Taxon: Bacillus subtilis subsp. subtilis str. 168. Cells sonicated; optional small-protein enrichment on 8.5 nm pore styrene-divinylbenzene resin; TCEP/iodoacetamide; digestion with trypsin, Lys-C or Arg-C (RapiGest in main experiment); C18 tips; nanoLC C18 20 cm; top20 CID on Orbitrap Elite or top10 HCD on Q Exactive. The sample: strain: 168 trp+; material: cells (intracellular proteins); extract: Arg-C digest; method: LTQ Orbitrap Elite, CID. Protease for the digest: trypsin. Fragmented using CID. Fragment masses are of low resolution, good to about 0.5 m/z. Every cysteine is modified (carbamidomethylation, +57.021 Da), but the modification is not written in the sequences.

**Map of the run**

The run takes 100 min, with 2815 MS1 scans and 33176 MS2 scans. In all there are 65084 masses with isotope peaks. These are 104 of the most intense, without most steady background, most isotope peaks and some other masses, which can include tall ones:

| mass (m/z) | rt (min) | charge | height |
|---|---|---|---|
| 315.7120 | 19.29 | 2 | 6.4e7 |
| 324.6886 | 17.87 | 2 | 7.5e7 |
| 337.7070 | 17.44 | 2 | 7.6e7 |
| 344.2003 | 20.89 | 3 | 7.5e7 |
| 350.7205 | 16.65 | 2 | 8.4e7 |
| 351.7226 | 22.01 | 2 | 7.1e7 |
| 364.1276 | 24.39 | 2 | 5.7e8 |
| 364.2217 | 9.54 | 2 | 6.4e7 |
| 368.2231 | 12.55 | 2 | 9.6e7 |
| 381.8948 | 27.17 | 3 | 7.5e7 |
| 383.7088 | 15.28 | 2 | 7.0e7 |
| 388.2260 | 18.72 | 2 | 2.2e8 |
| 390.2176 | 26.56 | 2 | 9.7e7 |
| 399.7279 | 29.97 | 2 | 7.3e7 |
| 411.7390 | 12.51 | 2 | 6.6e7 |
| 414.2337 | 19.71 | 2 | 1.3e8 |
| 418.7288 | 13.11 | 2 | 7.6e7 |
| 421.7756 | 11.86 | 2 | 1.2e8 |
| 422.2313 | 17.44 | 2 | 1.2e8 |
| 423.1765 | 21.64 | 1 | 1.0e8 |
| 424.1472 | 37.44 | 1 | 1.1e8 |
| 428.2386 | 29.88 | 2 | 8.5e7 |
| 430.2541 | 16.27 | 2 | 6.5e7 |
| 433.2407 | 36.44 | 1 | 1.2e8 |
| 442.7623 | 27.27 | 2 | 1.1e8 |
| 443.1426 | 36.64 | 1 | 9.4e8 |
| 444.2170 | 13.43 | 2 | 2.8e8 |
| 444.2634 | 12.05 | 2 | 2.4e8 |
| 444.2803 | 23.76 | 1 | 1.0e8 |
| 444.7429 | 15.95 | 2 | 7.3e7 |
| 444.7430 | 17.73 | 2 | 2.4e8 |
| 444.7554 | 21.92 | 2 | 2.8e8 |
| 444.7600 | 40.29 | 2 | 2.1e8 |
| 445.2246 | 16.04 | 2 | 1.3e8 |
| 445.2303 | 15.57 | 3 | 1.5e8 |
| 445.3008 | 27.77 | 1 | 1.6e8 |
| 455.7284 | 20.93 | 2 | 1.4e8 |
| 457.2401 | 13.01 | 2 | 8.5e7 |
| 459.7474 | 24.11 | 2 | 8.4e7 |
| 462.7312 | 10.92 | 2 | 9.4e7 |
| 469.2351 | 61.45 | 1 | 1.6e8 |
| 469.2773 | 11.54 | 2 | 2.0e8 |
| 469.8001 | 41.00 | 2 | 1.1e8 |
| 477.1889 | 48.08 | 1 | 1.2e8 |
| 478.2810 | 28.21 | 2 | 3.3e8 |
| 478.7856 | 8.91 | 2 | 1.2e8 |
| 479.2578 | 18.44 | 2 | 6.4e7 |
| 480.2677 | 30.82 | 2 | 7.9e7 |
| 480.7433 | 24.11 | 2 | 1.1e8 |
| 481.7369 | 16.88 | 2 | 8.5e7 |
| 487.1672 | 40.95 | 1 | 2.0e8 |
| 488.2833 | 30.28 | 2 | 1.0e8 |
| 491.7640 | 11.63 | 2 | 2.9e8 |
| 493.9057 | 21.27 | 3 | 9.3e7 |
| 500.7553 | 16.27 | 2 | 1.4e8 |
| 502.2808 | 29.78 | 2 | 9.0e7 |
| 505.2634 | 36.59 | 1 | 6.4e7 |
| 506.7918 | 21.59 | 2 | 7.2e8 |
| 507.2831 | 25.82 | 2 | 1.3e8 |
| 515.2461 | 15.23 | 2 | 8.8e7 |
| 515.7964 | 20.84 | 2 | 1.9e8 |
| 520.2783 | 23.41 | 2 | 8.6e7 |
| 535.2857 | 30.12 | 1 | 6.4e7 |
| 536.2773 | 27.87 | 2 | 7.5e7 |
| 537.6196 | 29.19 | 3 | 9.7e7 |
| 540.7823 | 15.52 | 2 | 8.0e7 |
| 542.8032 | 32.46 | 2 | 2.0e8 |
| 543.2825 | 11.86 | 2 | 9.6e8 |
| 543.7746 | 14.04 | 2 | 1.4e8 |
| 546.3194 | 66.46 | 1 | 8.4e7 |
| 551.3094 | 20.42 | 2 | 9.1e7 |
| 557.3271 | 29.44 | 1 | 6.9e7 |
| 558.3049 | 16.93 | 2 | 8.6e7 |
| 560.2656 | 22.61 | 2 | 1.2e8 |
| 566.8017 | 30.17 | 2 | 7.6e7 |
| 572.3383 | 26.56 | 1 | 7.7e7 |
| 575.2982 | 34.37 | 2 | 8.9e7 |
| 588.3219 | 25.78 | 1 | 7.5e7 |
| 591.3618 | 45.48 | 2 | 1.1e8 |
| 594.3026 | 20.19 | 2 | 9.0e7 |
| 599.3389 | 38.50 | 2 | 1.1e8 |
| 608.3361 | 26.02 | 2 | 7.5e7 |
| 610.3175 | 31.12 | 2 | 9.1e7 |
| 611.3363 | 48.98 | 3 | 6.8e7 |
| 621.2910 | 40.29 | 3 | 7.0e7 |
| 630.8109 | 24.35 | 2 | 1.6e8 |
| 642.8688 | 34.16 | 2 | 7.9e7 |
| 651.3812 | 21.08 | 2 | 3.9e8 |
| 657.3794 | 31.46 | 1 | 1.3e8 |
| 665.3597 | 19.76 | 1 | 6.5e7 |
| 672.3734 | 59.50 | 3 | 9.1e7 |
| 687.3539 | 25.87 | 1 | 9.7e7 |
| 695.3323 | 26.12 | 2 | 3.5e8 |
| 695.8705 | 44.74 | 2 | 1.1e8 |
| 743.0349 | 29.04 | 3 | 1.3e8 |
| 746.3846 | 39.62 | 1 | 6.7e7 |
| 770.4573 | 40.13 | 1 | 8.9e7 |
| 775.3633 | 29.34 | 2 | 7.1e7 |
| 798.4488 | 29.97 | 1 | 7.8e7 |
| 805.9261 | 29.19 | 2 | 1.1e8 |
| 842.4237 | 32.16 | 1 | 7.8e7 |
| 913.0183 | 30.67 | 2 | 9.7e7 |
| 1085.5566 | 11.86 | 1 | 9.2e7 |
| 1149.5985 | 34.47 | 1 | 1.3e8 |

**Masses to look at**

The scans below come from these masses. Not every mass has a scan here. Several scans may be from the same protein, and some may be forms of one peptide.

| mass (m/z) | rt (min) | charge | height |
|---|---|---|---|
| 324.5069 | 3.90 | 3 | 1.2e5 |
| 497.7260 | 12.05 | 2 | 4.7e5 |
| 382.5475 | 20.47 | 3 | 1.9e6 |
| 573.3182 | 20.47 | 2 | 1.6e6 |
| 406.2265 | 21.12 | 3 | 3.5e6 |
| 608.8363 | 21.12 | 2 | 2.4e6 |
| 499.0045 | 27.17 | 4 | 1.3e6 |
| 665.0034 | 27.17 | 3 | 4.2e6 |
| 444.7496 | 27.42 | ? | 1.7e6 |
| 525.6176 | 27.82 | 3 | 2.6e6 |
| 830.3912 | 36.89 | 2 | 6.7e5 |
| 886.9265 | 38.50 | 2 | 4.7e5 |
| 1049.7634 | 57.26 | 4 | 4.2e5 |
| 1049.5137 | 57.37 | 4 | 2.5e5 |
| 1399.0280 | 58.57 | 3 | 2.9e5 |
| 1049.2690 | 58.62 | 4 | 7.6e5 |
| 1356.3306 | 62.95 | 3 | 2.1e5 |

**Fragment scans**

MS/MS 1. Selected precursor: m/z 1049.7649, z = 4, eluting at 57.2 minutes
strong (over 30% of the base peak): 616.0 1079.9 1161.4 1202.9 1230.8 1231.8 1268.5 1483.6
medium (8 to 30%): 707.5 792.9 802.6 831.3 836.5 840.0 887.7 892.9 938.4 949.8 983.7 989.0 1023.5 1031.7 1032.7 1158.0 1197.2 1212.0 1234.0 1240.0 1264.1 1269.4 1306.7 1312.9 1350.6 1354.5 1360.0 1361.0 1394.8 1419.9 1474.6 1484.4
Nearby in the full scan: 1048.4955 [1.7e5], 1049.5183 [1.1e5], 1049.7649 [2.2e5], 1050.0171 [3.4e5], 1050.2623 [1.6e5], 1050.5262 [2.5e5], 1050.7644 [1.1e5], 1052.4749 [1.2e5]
Labelled peaks: 1268.5 [b(22)(2+)]; 1230.8 [y(11)]; 1483.6 [b(26)(2+)]; 1079.9 [b(19)(2+)]; 616.0 [y(11)(2+)]; 1231.8 [y(11) 13C]; 1023.5 [b(18)(2+)]; 831.3 [y(15)(2+)]; 1264.1 [b(34)(3+)]; 707.5 [y(6)]; 949.8 [y(8)]; 1360.0 [y(12)]; 1306.7 [y(23)(2+)]; 836.5 [y(7)]; 887.7 [y(16)(2+)]; 1361.0 [y(12) 13C]; 1312.9 [b(35)(3+)]; 938.4 [y(17)(2+)]
Top candidate: KGLEPVEPR[+0.9840]EDYGIAENFLYTLN[+0.9840]GEEPSPIEVEAFNK
Probability: 20%
Also possible: KGLEPVEPREDYGIAEN[+0.9840]FLYTLN[+0.9840]GEEPSPIEVEAFNK 15%

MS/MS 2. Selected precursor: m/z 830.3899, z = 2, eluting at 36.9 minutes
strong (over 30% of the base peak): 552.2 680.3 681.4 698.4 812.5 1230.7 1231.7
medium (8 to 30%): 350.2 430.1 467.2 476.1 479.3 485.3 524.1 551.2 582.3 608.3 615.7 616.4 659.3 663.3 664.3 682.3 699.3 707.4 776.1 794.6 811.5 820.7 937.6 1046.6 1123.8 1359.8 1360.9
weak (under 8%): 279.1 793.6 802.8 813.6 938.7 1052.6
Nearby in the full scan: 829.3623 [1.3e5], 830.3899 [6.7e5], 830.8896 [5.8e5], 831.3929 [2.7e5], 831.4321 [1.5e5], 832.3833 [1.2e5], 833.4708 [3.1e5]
Labelled peaks: 1230.7 [y(11)]; 680.3 [y(12)(2+)]; 1231.7 [y(11) 13C]; 1046.6 [y(9)]; 1359.8 [y(12)]; 430.1 [b(4)]; 615.7 [y(11)(2+)]; 707.4 [y(6)]; 608.3 [y(5)]; 524.1 [y(9)(2+)]; 1360.9 [y(12) 13C]; 479.3 [y(4)]; 1052.6 [b(10)]
Top candidate: NGEEPSPIEVEAFNK
Probability: 90%
Also possible: none

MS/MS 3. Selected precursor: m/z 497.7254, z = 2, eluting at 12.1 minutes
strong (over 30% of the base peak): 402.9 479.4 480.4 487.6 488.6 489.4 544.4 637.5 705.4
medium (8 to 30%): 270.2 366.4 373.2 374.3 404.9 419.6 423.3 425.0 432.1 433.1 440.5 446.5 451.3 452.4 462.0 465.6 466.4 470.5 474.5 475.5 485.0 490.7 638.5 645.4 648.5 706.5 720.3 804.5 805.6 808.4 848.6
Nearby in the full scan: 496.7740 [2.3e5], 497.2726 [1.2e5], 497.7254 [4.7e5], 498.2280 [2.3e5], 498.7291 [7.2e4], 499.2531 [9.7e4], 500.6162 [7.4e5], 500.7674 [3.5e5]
Labelled peaks: 488.6 [precursor-H2O(2+)]; 544.4 [y(5)]; 645.4 [y(6)]; 404.9 [y(7)(2+)]; 451.3 [b(4)]; 848.6 [b(8)]; 808.4 [y(7)]; 720.3 [b(7)]
Top candidate: ADYTGPDKQ
Probability: 99%
Also possible: none

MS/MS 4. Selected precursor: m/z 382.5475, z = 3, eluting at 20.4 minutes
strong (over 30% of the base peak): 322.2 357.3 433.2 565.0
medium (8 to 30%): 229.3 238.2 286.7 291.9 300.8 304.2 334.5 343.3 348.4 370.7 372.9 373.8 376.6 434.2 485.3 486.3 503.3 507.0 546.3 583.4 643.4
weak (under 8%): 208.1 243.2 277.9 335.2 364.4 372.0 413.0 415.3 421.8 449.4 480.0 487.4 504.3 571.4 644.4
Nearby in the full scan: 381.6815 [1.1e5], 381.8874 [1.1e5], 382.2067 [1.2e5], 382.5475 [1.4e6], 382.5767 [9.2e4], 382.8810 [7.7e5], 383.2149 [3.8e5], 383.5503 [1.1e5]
Labelled peaks: 322.2 [y(5)(2+)]; 433.2 [y(3)]; 357.3 [b(6)(2+)]; 348.4 [b(6)-H2O(2+)]; 486.3 [b(8)(2+) or b(4)-NH3]; 300.8 [b(5)(2+)]; 503.3 [b(4)]; 546.3 [y(4)]; 643.4 [y(5)]; 376.6 [precursor-H2O(3+)]; 304.2 [y(2)]; 485.3 [b(4)-H2O]; 291.9 [b(5)-H2O(2+)]; 434.2 [y(3) 13C]; 421.8 [b(7)(2+)]; 644.4 [y(5) 13C]; 504.3 [b(4) 13C]; 415.3 [y(3)-H2O]; 243.2 [b(4)-H2O(2+)]; 372.0 [y(6)(2+)]
Top candidate: QKFVPIEER
Probability: 99%
Also possible: none

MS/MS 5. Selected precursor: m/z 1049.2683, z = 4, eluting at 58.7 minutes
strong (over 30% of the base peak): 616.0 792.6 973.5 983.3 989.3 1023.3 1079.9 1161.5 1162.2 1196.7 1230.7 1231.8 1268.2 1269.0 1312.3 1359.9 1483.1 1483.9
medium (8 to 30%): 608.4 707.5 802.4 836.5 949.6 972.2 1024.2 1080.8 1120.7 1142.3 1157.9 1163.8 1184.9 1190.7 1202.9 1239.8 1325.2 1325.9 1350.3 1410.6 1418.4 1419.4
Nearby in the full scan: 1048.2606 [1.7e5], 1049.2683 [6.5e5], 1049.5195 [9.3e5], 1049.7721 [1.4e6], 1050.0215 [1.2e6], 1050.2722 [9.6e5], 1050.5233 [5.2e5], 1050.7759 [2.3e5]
Against scan 2, this peptide measures about 2534.28 Da heavier. Recurring here: scan 2's y(5), y(6), y(11), y(11)(2+) and y(12).
Labelled peaks: 1230.7 [y(11)]; 1161.5 [b(20)(2+)]; 1483.1 [b(26)(2+)]; 616.0 [y(11)(2+)]; 1079.9 [b(19)(2+)]; 1023.3 [b(18)(2+)]; 1231.8 [y(11) 13C]; 1312.3 [b(35)(3+)]; 1268.2 [b(22)(2+)]; 792.6 [b(14)(2+)]; 1359.9 [y(12)]; 1196.7 [b(32)(3+)]; 1350.3 [b(36)(3+) or y(36)-H2O(3+)]; 1239.8 [b(33)(3+)]; 1120.7 [b(30)(3+)]; 949.6 [y(8)]; 707.5 [y(6)]; 608.4 [y(5)]; 1325.2 [b(23)(2+)]; 836.5 [y(7)]; 1202.9 [b(21)-H2O(2+)]; 1418.4 [b(25)(2+)]
Top candidate: KGLEPVEPREDYGIAENFLYTLNGEEPSPIEVEAFNK
Probability: 90%
Also possible: none

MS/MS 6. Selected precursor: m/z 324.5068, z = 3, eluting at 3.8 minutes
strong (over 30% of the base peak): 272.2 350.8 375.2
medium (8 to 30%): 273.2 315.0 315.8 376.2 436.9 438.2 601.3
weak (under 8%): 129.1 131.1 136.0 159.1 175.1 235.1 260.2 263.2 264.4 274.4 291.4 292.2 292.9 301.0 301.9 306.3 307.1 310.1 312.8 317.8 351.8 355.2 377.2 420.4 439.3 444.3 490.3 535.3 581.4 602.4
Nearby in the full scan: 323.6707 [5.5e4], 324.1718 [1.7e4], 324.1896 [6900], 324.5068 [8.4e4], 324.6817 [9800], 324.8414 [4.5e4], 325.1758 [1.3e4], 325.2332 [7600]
Labelled peaks: 272.2 [y(2)]; 350.8 [b(6)(2+)]; 436.9 [y(7)(2+)]; 235.1 [a(2)]; 355.2 [y(6)(2+)]; 291.4 [y(5)(2+)]; 175.1 [y(1)]; 263.2 [b(2)]
Top candidate: VYKHGDPR
Probability: 99%
Also possible: none

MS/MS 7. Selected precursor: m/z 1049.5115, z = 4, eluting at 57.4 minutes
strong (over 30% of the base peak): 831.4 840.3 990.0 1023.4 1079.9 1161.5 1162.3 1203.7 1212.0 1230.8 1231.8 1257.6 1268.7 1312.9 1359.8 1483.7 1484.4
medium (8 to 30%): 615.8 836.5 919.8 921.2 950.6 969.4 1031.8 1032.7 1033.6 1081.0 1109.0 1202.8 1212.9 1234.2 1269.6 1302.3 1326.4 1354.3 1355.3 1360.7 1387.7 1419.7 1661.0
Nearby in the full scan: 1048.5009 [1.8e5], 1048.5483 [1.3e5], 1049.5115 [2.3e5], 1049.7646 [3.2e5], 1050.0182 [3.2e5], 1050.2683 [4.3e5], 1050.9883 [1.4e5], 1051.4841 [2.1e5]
Labelled peaks: 1230.8 [y(11)]; 1161.5 [b(20)(2+)]; 1079.9 [b(19)(2+)]; 1268.7 [b(22)(2+)]; 1023.4 [b(18)(2+)]; 1359.8 [y(12)]; 1231.8 [y(11) 13C]; 1212.0 [b(21)(2+)]; 615.8 [y(11)(2+)]; 1360.7 [y(12) 13C]; 836.5 [y(7)]; 1354.3 [b(24)(2+) or y(24)-H2O(2+)]
Top candidate: KGLEPVEPREDYGIAEN[+0.9840]FLYTLNGEEPSPIEVEAFNK
Probability: 30%
Also possible: none

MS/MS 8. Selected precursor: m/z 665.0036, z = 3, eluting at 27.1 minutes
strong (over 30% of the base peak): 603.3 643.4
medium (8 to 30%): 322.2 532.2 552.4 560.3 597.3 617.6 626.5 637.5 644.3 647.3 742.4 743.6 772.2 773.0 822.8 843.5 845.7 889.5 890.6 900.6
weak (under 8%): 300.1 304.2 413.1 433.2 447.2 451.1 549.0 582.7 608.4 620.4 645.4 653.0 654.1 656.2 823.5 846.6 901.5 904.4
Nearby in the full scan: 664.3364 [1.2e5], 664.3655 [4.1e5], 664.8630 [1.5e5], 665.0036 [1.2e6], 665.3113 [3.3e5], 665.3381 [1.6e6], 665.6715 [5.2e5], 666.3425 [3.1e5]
Relative to scan 4, this peptide measures about 847.37 Da heavier. The peaks in common include that scan's y(2) and y(5). Moved by the same mass, divided by the ion's charge: that scan's b(7)(2+) to 845.7 (b(15)(2+) here).
Labelled peaks: 643.4 [y(5)]; 603.3 [y(15)(3+)]; 772.2 [y(13)(2+) or b(14)-H2O(2+)]; 644.3 [y(5) 13C]; 626.5 [b(11)(2+)]; 822.8 [y(14)(2+)]; 743.6 [y(12)(2+)]; 742.4 [y(6)]; 889.5 [y(7)]; 637.5 [y(10)(2+)]; 845.7 [b(15)(2+)]; 322.2 [a(3) or y(5)(2+)]; 617.6 [b(11)-H2O(2+)]; 890.6 [y(7) 13C]; 304.2 [y(2)]
Top candidate: ADYTGPDKQKFVPIEER
Probability: 99%
Also possible: none

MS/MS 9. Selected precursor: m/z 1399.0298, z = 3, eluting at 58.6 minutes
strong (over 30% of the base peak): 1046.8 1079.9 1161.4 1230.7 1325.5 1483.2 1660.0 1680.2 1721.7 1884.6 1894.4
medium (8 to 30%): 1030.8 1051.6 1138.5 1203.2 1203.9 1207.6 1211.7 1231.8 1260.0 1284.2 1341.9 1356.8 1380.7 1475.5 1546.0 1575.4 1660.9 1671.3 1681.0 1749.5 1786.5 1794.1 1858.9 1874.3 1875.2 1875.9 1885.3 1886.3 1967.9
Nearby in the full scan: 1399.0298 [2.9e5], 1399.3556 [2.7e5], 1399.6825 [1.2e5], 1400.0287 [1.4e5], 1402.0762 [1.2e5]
Labelled peaks: 1483.2 [b(26)(2+)]; 1325.5 [b(23)(2+)]; 1230.7 [y(11)]; 1884.6 [y(33)(2+)]; 1721.7 [y(30)(2+)]; 1161.4 [b(20)(2+)]; 1079.9 [b(19)(2+)]; 1046.8 [y(9)]; 1680.2 [b(30)(2+)]; 1894.4 [b(34)(2+)]; 1231.8 [y(11) 13C]; 1211.7 [b(21)(2+)]; 1858.9 [b(33)(2+)]; 1546.0 [y(14)]; 1786.5 [y(31)(2+)]; 1575.4 [b(28)(2+)]; 1341.9 [y(12)-H2O]; 1356.8 [y(36)(3+)]
Top candidate: KGLEPVEPREDYGIAENFLYTLN[+0.9840]GEEPSPIEVEAFNK
Probability: 35%
Also possible: none

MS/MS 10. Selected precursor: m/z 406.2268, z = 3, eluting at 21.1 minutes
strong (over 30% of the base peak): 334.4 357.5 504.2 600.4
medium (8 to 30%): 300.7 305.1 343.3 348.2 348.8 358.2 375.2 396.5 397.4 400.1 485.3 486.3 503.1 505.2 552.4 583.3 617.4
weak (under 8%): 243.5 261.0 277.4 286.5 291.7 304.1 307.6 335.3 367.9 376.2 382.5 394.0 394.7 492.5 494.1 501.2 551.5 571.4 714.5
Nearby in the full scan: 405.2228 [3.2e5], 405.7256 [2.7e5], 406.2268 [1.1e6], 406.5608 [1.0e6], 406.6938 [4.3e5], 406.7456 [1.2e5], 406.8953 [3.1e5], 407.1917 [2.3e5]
Compared with scan 4, this peptide measures about 71.04 Da heavier. Recurring here: scan 4's b(4) and b(6)(2+). Moved by the same mass: that scan's y(2) to 375.2 (y(3) here), y(3) to 504.2 (y(4) here), y(4) to 617.4 (y(5) here), y(5) to 714.5 (y(6) here).
Labelled peaks: 504.2 [y(4)]; 357.5 [b(6)(2+)]; 600.4 [b(5)]; 375.2 [y(3)]; 503.1 [b(4)]; 505.2 [y(4) 13C]; 617.4 [y(5)]; 583.3 [b(5)-NH3]; 358.2 [y(3)-NH3 or y(6)(2+)]; 485.3 [b(4)-H2O]; 714.5 [y(6)]
Top candidate: QKFVPIEERA
Probability: 99%
Also possible: none

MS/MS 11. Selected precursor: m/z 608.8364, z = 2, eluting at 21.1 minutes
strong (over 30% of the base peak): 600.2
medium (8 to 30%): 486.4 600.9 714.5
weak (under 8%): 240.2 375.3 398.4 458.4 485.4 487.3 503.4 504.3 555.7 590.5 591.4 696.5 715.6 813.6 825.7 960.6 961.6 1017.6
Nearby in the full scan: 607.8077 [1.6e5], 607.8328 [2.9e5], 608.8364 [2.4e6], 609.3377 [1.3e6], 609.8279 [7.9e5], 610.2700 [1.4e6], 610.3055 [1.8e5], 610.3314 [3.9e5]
The same neutral mass as scan 10, at another charge and at about the same time. Shared peaks include that scan's b(4), y(3), y(4) and y(6).
Labelled peaks: 600.2 [precursor-H2O(2+)]; 714.5 [y(6)]; 486.4 [b(4)-NH3 or y(4)-H2O]; 715.6 [y(6) 13C]; 960.6 [y(8)]; 813.6 [y(7)]; 485.4 [b(4)-H2O]; 375.3 [y(3)]; 961.6 [y(8) 13C]; 240.2 [b(2)-NH3]; 504.3 [y(4)]; 503.4 [b(4)]
Top candidate: QKFVPIEERA
Probability: 99%
Also possible: none

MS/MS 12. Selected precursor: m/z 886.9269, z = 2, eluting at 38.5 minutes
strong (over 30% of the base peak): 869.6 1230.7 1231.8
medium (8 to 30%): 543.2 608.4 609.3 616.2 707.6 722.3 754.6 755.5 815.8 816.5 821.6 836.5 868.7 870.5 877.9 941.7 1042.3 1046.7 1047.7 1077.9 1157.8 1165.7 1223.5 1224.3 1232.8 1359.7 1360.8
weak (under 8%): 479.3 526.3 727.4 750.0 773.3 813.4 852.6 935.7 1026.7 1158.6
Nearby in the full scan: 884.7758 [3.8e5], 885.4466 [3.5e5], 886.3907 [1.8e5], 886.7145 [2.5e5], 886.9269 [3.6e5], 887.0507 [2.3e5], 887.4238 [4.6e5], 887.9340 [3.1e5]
Relative to scan 2, the neutral mass is about 113.07 Da heavier. The peaks in common include scan 2's y(4), y(5), y(6), y(9), y(11), y(11)(2+) and y(12). Shifted by that mass: scan 2's b(4) to 543.2 (b(5) here), b(10) to 1165.7 (b(11) here).
Labelled peaks: 1230.7 [y(11)]; 1231.8 [y(11) 13C]; 1046.7 [y(9)]; 608.4 [y(5)]; 1359.7 [y(12)]; 1047.7 [y(9) 13C]; 1165.7 [b(11)]; 1360.8 [y(12) 13C]; 877.9 [precursor-H2O(2+)]; 821.6 [y(15)-H2O(2+)]; 543.2 [b(5)]; 836.5 [y(7)]; 707.6 [y(6)]; 616.2 [y(11)(2+)]; 526.3 [b(5)-NH3]; 773.3 [y(14)(2+)]; 727.4 [b(7)]; 479.3 [y(4)]
Top candidate: LNGEEPSPIEVEAFNK
Probability: 90%
Also possible: none

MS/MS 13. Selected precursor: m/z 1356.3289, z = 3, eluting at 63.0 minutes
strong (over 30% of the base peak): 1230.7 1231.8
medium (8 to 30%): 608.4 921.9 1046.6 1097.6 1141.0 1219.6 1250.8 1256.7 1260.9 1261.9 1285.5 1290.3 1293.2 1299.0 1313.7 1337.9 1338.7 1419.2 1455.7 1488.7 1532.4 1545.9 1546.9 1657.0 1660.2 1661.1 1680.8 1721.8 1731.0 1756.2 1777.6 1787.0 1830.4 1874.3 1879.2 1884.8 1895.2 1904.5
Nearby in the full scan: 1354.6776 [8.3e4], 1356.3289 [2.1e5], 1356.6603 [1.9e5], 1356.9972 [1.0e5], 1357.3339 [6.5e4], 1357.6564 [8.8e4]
Compared with scan 5, the neutral mass is about 127.08 Da lighter. The peaks in common include scan 5's y(5) and y(11). Moved by the same mass, divided by the ion's charge: scan 5's b(26)(2+) to 1419.2 (b(25)(2+) here).
Labelled peaks: 1230.7 [y(11)]; 1231.8 [y(11) 13C]; 1721.8 [y(30)(2+) or b(31)-H2O(2+)]; 1545.9 [y(14)]; 1455.7 [b(13)]; 1830.4 [b(33)(2+)]; 1680.8 [b(30)(2+)]; 1419.2 [b(25)(2+)]; 1256.7 [y(33)(3+)]; 1884.8 [y(33)(2+)]; 1290.3 [b(23)(2+)]; 1488.7 [y(13)]; 1895.2 [b(34)-H2O(2+)]; 1046.6 [y(9)]; 1546.9 [y(14) 13C]; 1285.5 [b(11)]; 608.4 [y(5)]; 1777.6 [y(31)-H2O(2+)]
Top candidate: GLEPVEPREDYGIAENFLYTLN[+0.9840]GEEPSPIEVEAFNK
Probability: 55%
Also possible: GLEPVEPREDYGIAEN[+0.9840]FLYTLNGEEPSPIEVEAFNK 25%

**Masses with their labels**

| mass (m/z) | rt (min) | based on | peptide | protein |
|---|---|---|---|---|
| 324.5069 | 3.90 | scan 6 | VYKHGDPR | citZ |
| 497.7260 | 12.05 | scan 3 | ADYTGPDKQ | citZ |
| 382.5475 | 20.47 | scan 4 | QKFVPIEER | citZ |
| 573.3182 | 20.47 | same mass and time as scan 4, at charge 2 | QKFVPIEER | citZ |
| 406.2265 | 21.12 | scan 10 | QKFVPIEERA | citZ |
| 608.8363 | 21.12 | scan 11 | QKFVPIEERA | citZ |
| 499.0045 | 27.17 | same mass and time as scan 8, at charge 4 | ADYTGPDKQKFVPIEER | citZ |
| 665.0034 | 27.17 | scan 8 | ADYTGPDKQKFVPIEER | citZ |
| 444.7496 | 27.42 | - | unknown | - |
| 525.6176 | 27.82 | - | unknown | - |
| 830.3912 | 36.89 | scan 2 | NGEEPSPIEVEAFNK | citZ |
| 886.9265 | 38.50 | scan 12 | LNGEEPSPIEVEAFNK | citZ |
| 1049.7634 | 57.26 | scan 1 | KGLEPVEPR[+0.9840]EDYGIAENFLYTLN[+0.9840]GEEPSPIEVEAFNK (only a guess) | citZ, if the peptide is right |
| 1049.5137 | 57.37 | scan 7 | KGLEPVEPREDYGIAEN[+0.9840]FLYTLNGEEPSPIEVEAFNK (only a guess) | citZ, if the peptide is right |
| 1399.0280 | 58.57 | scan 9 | KGLEPVEPREDYGIAENFLYTLN[+0.9840]GEEPSPIEVEAFNK (only a guess) | citZ, if the peptide is right |
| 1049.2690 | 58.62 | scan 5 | KGLEPVEPREDYGIAENFLYTLNGEEPSPIEVEAFNK | citZ |
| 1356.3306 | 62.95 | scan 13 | GLEPVEPREDYGIAENFLYTLN[+0.9840]GEEPSPIEVEAFNK (uncertain) | citZ, if the peptide is right |

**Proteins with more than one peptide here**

- Scans 2, 3, 4, 5, 6, 8, 10, 11 and 12: 8 peptides of Citrate synthase 2 (citZ, P39120). These scans cover residues 139-175, 259-266 and 355-372 of its 372 residues. Scans 1, 7, 9 and 13 may belong here too.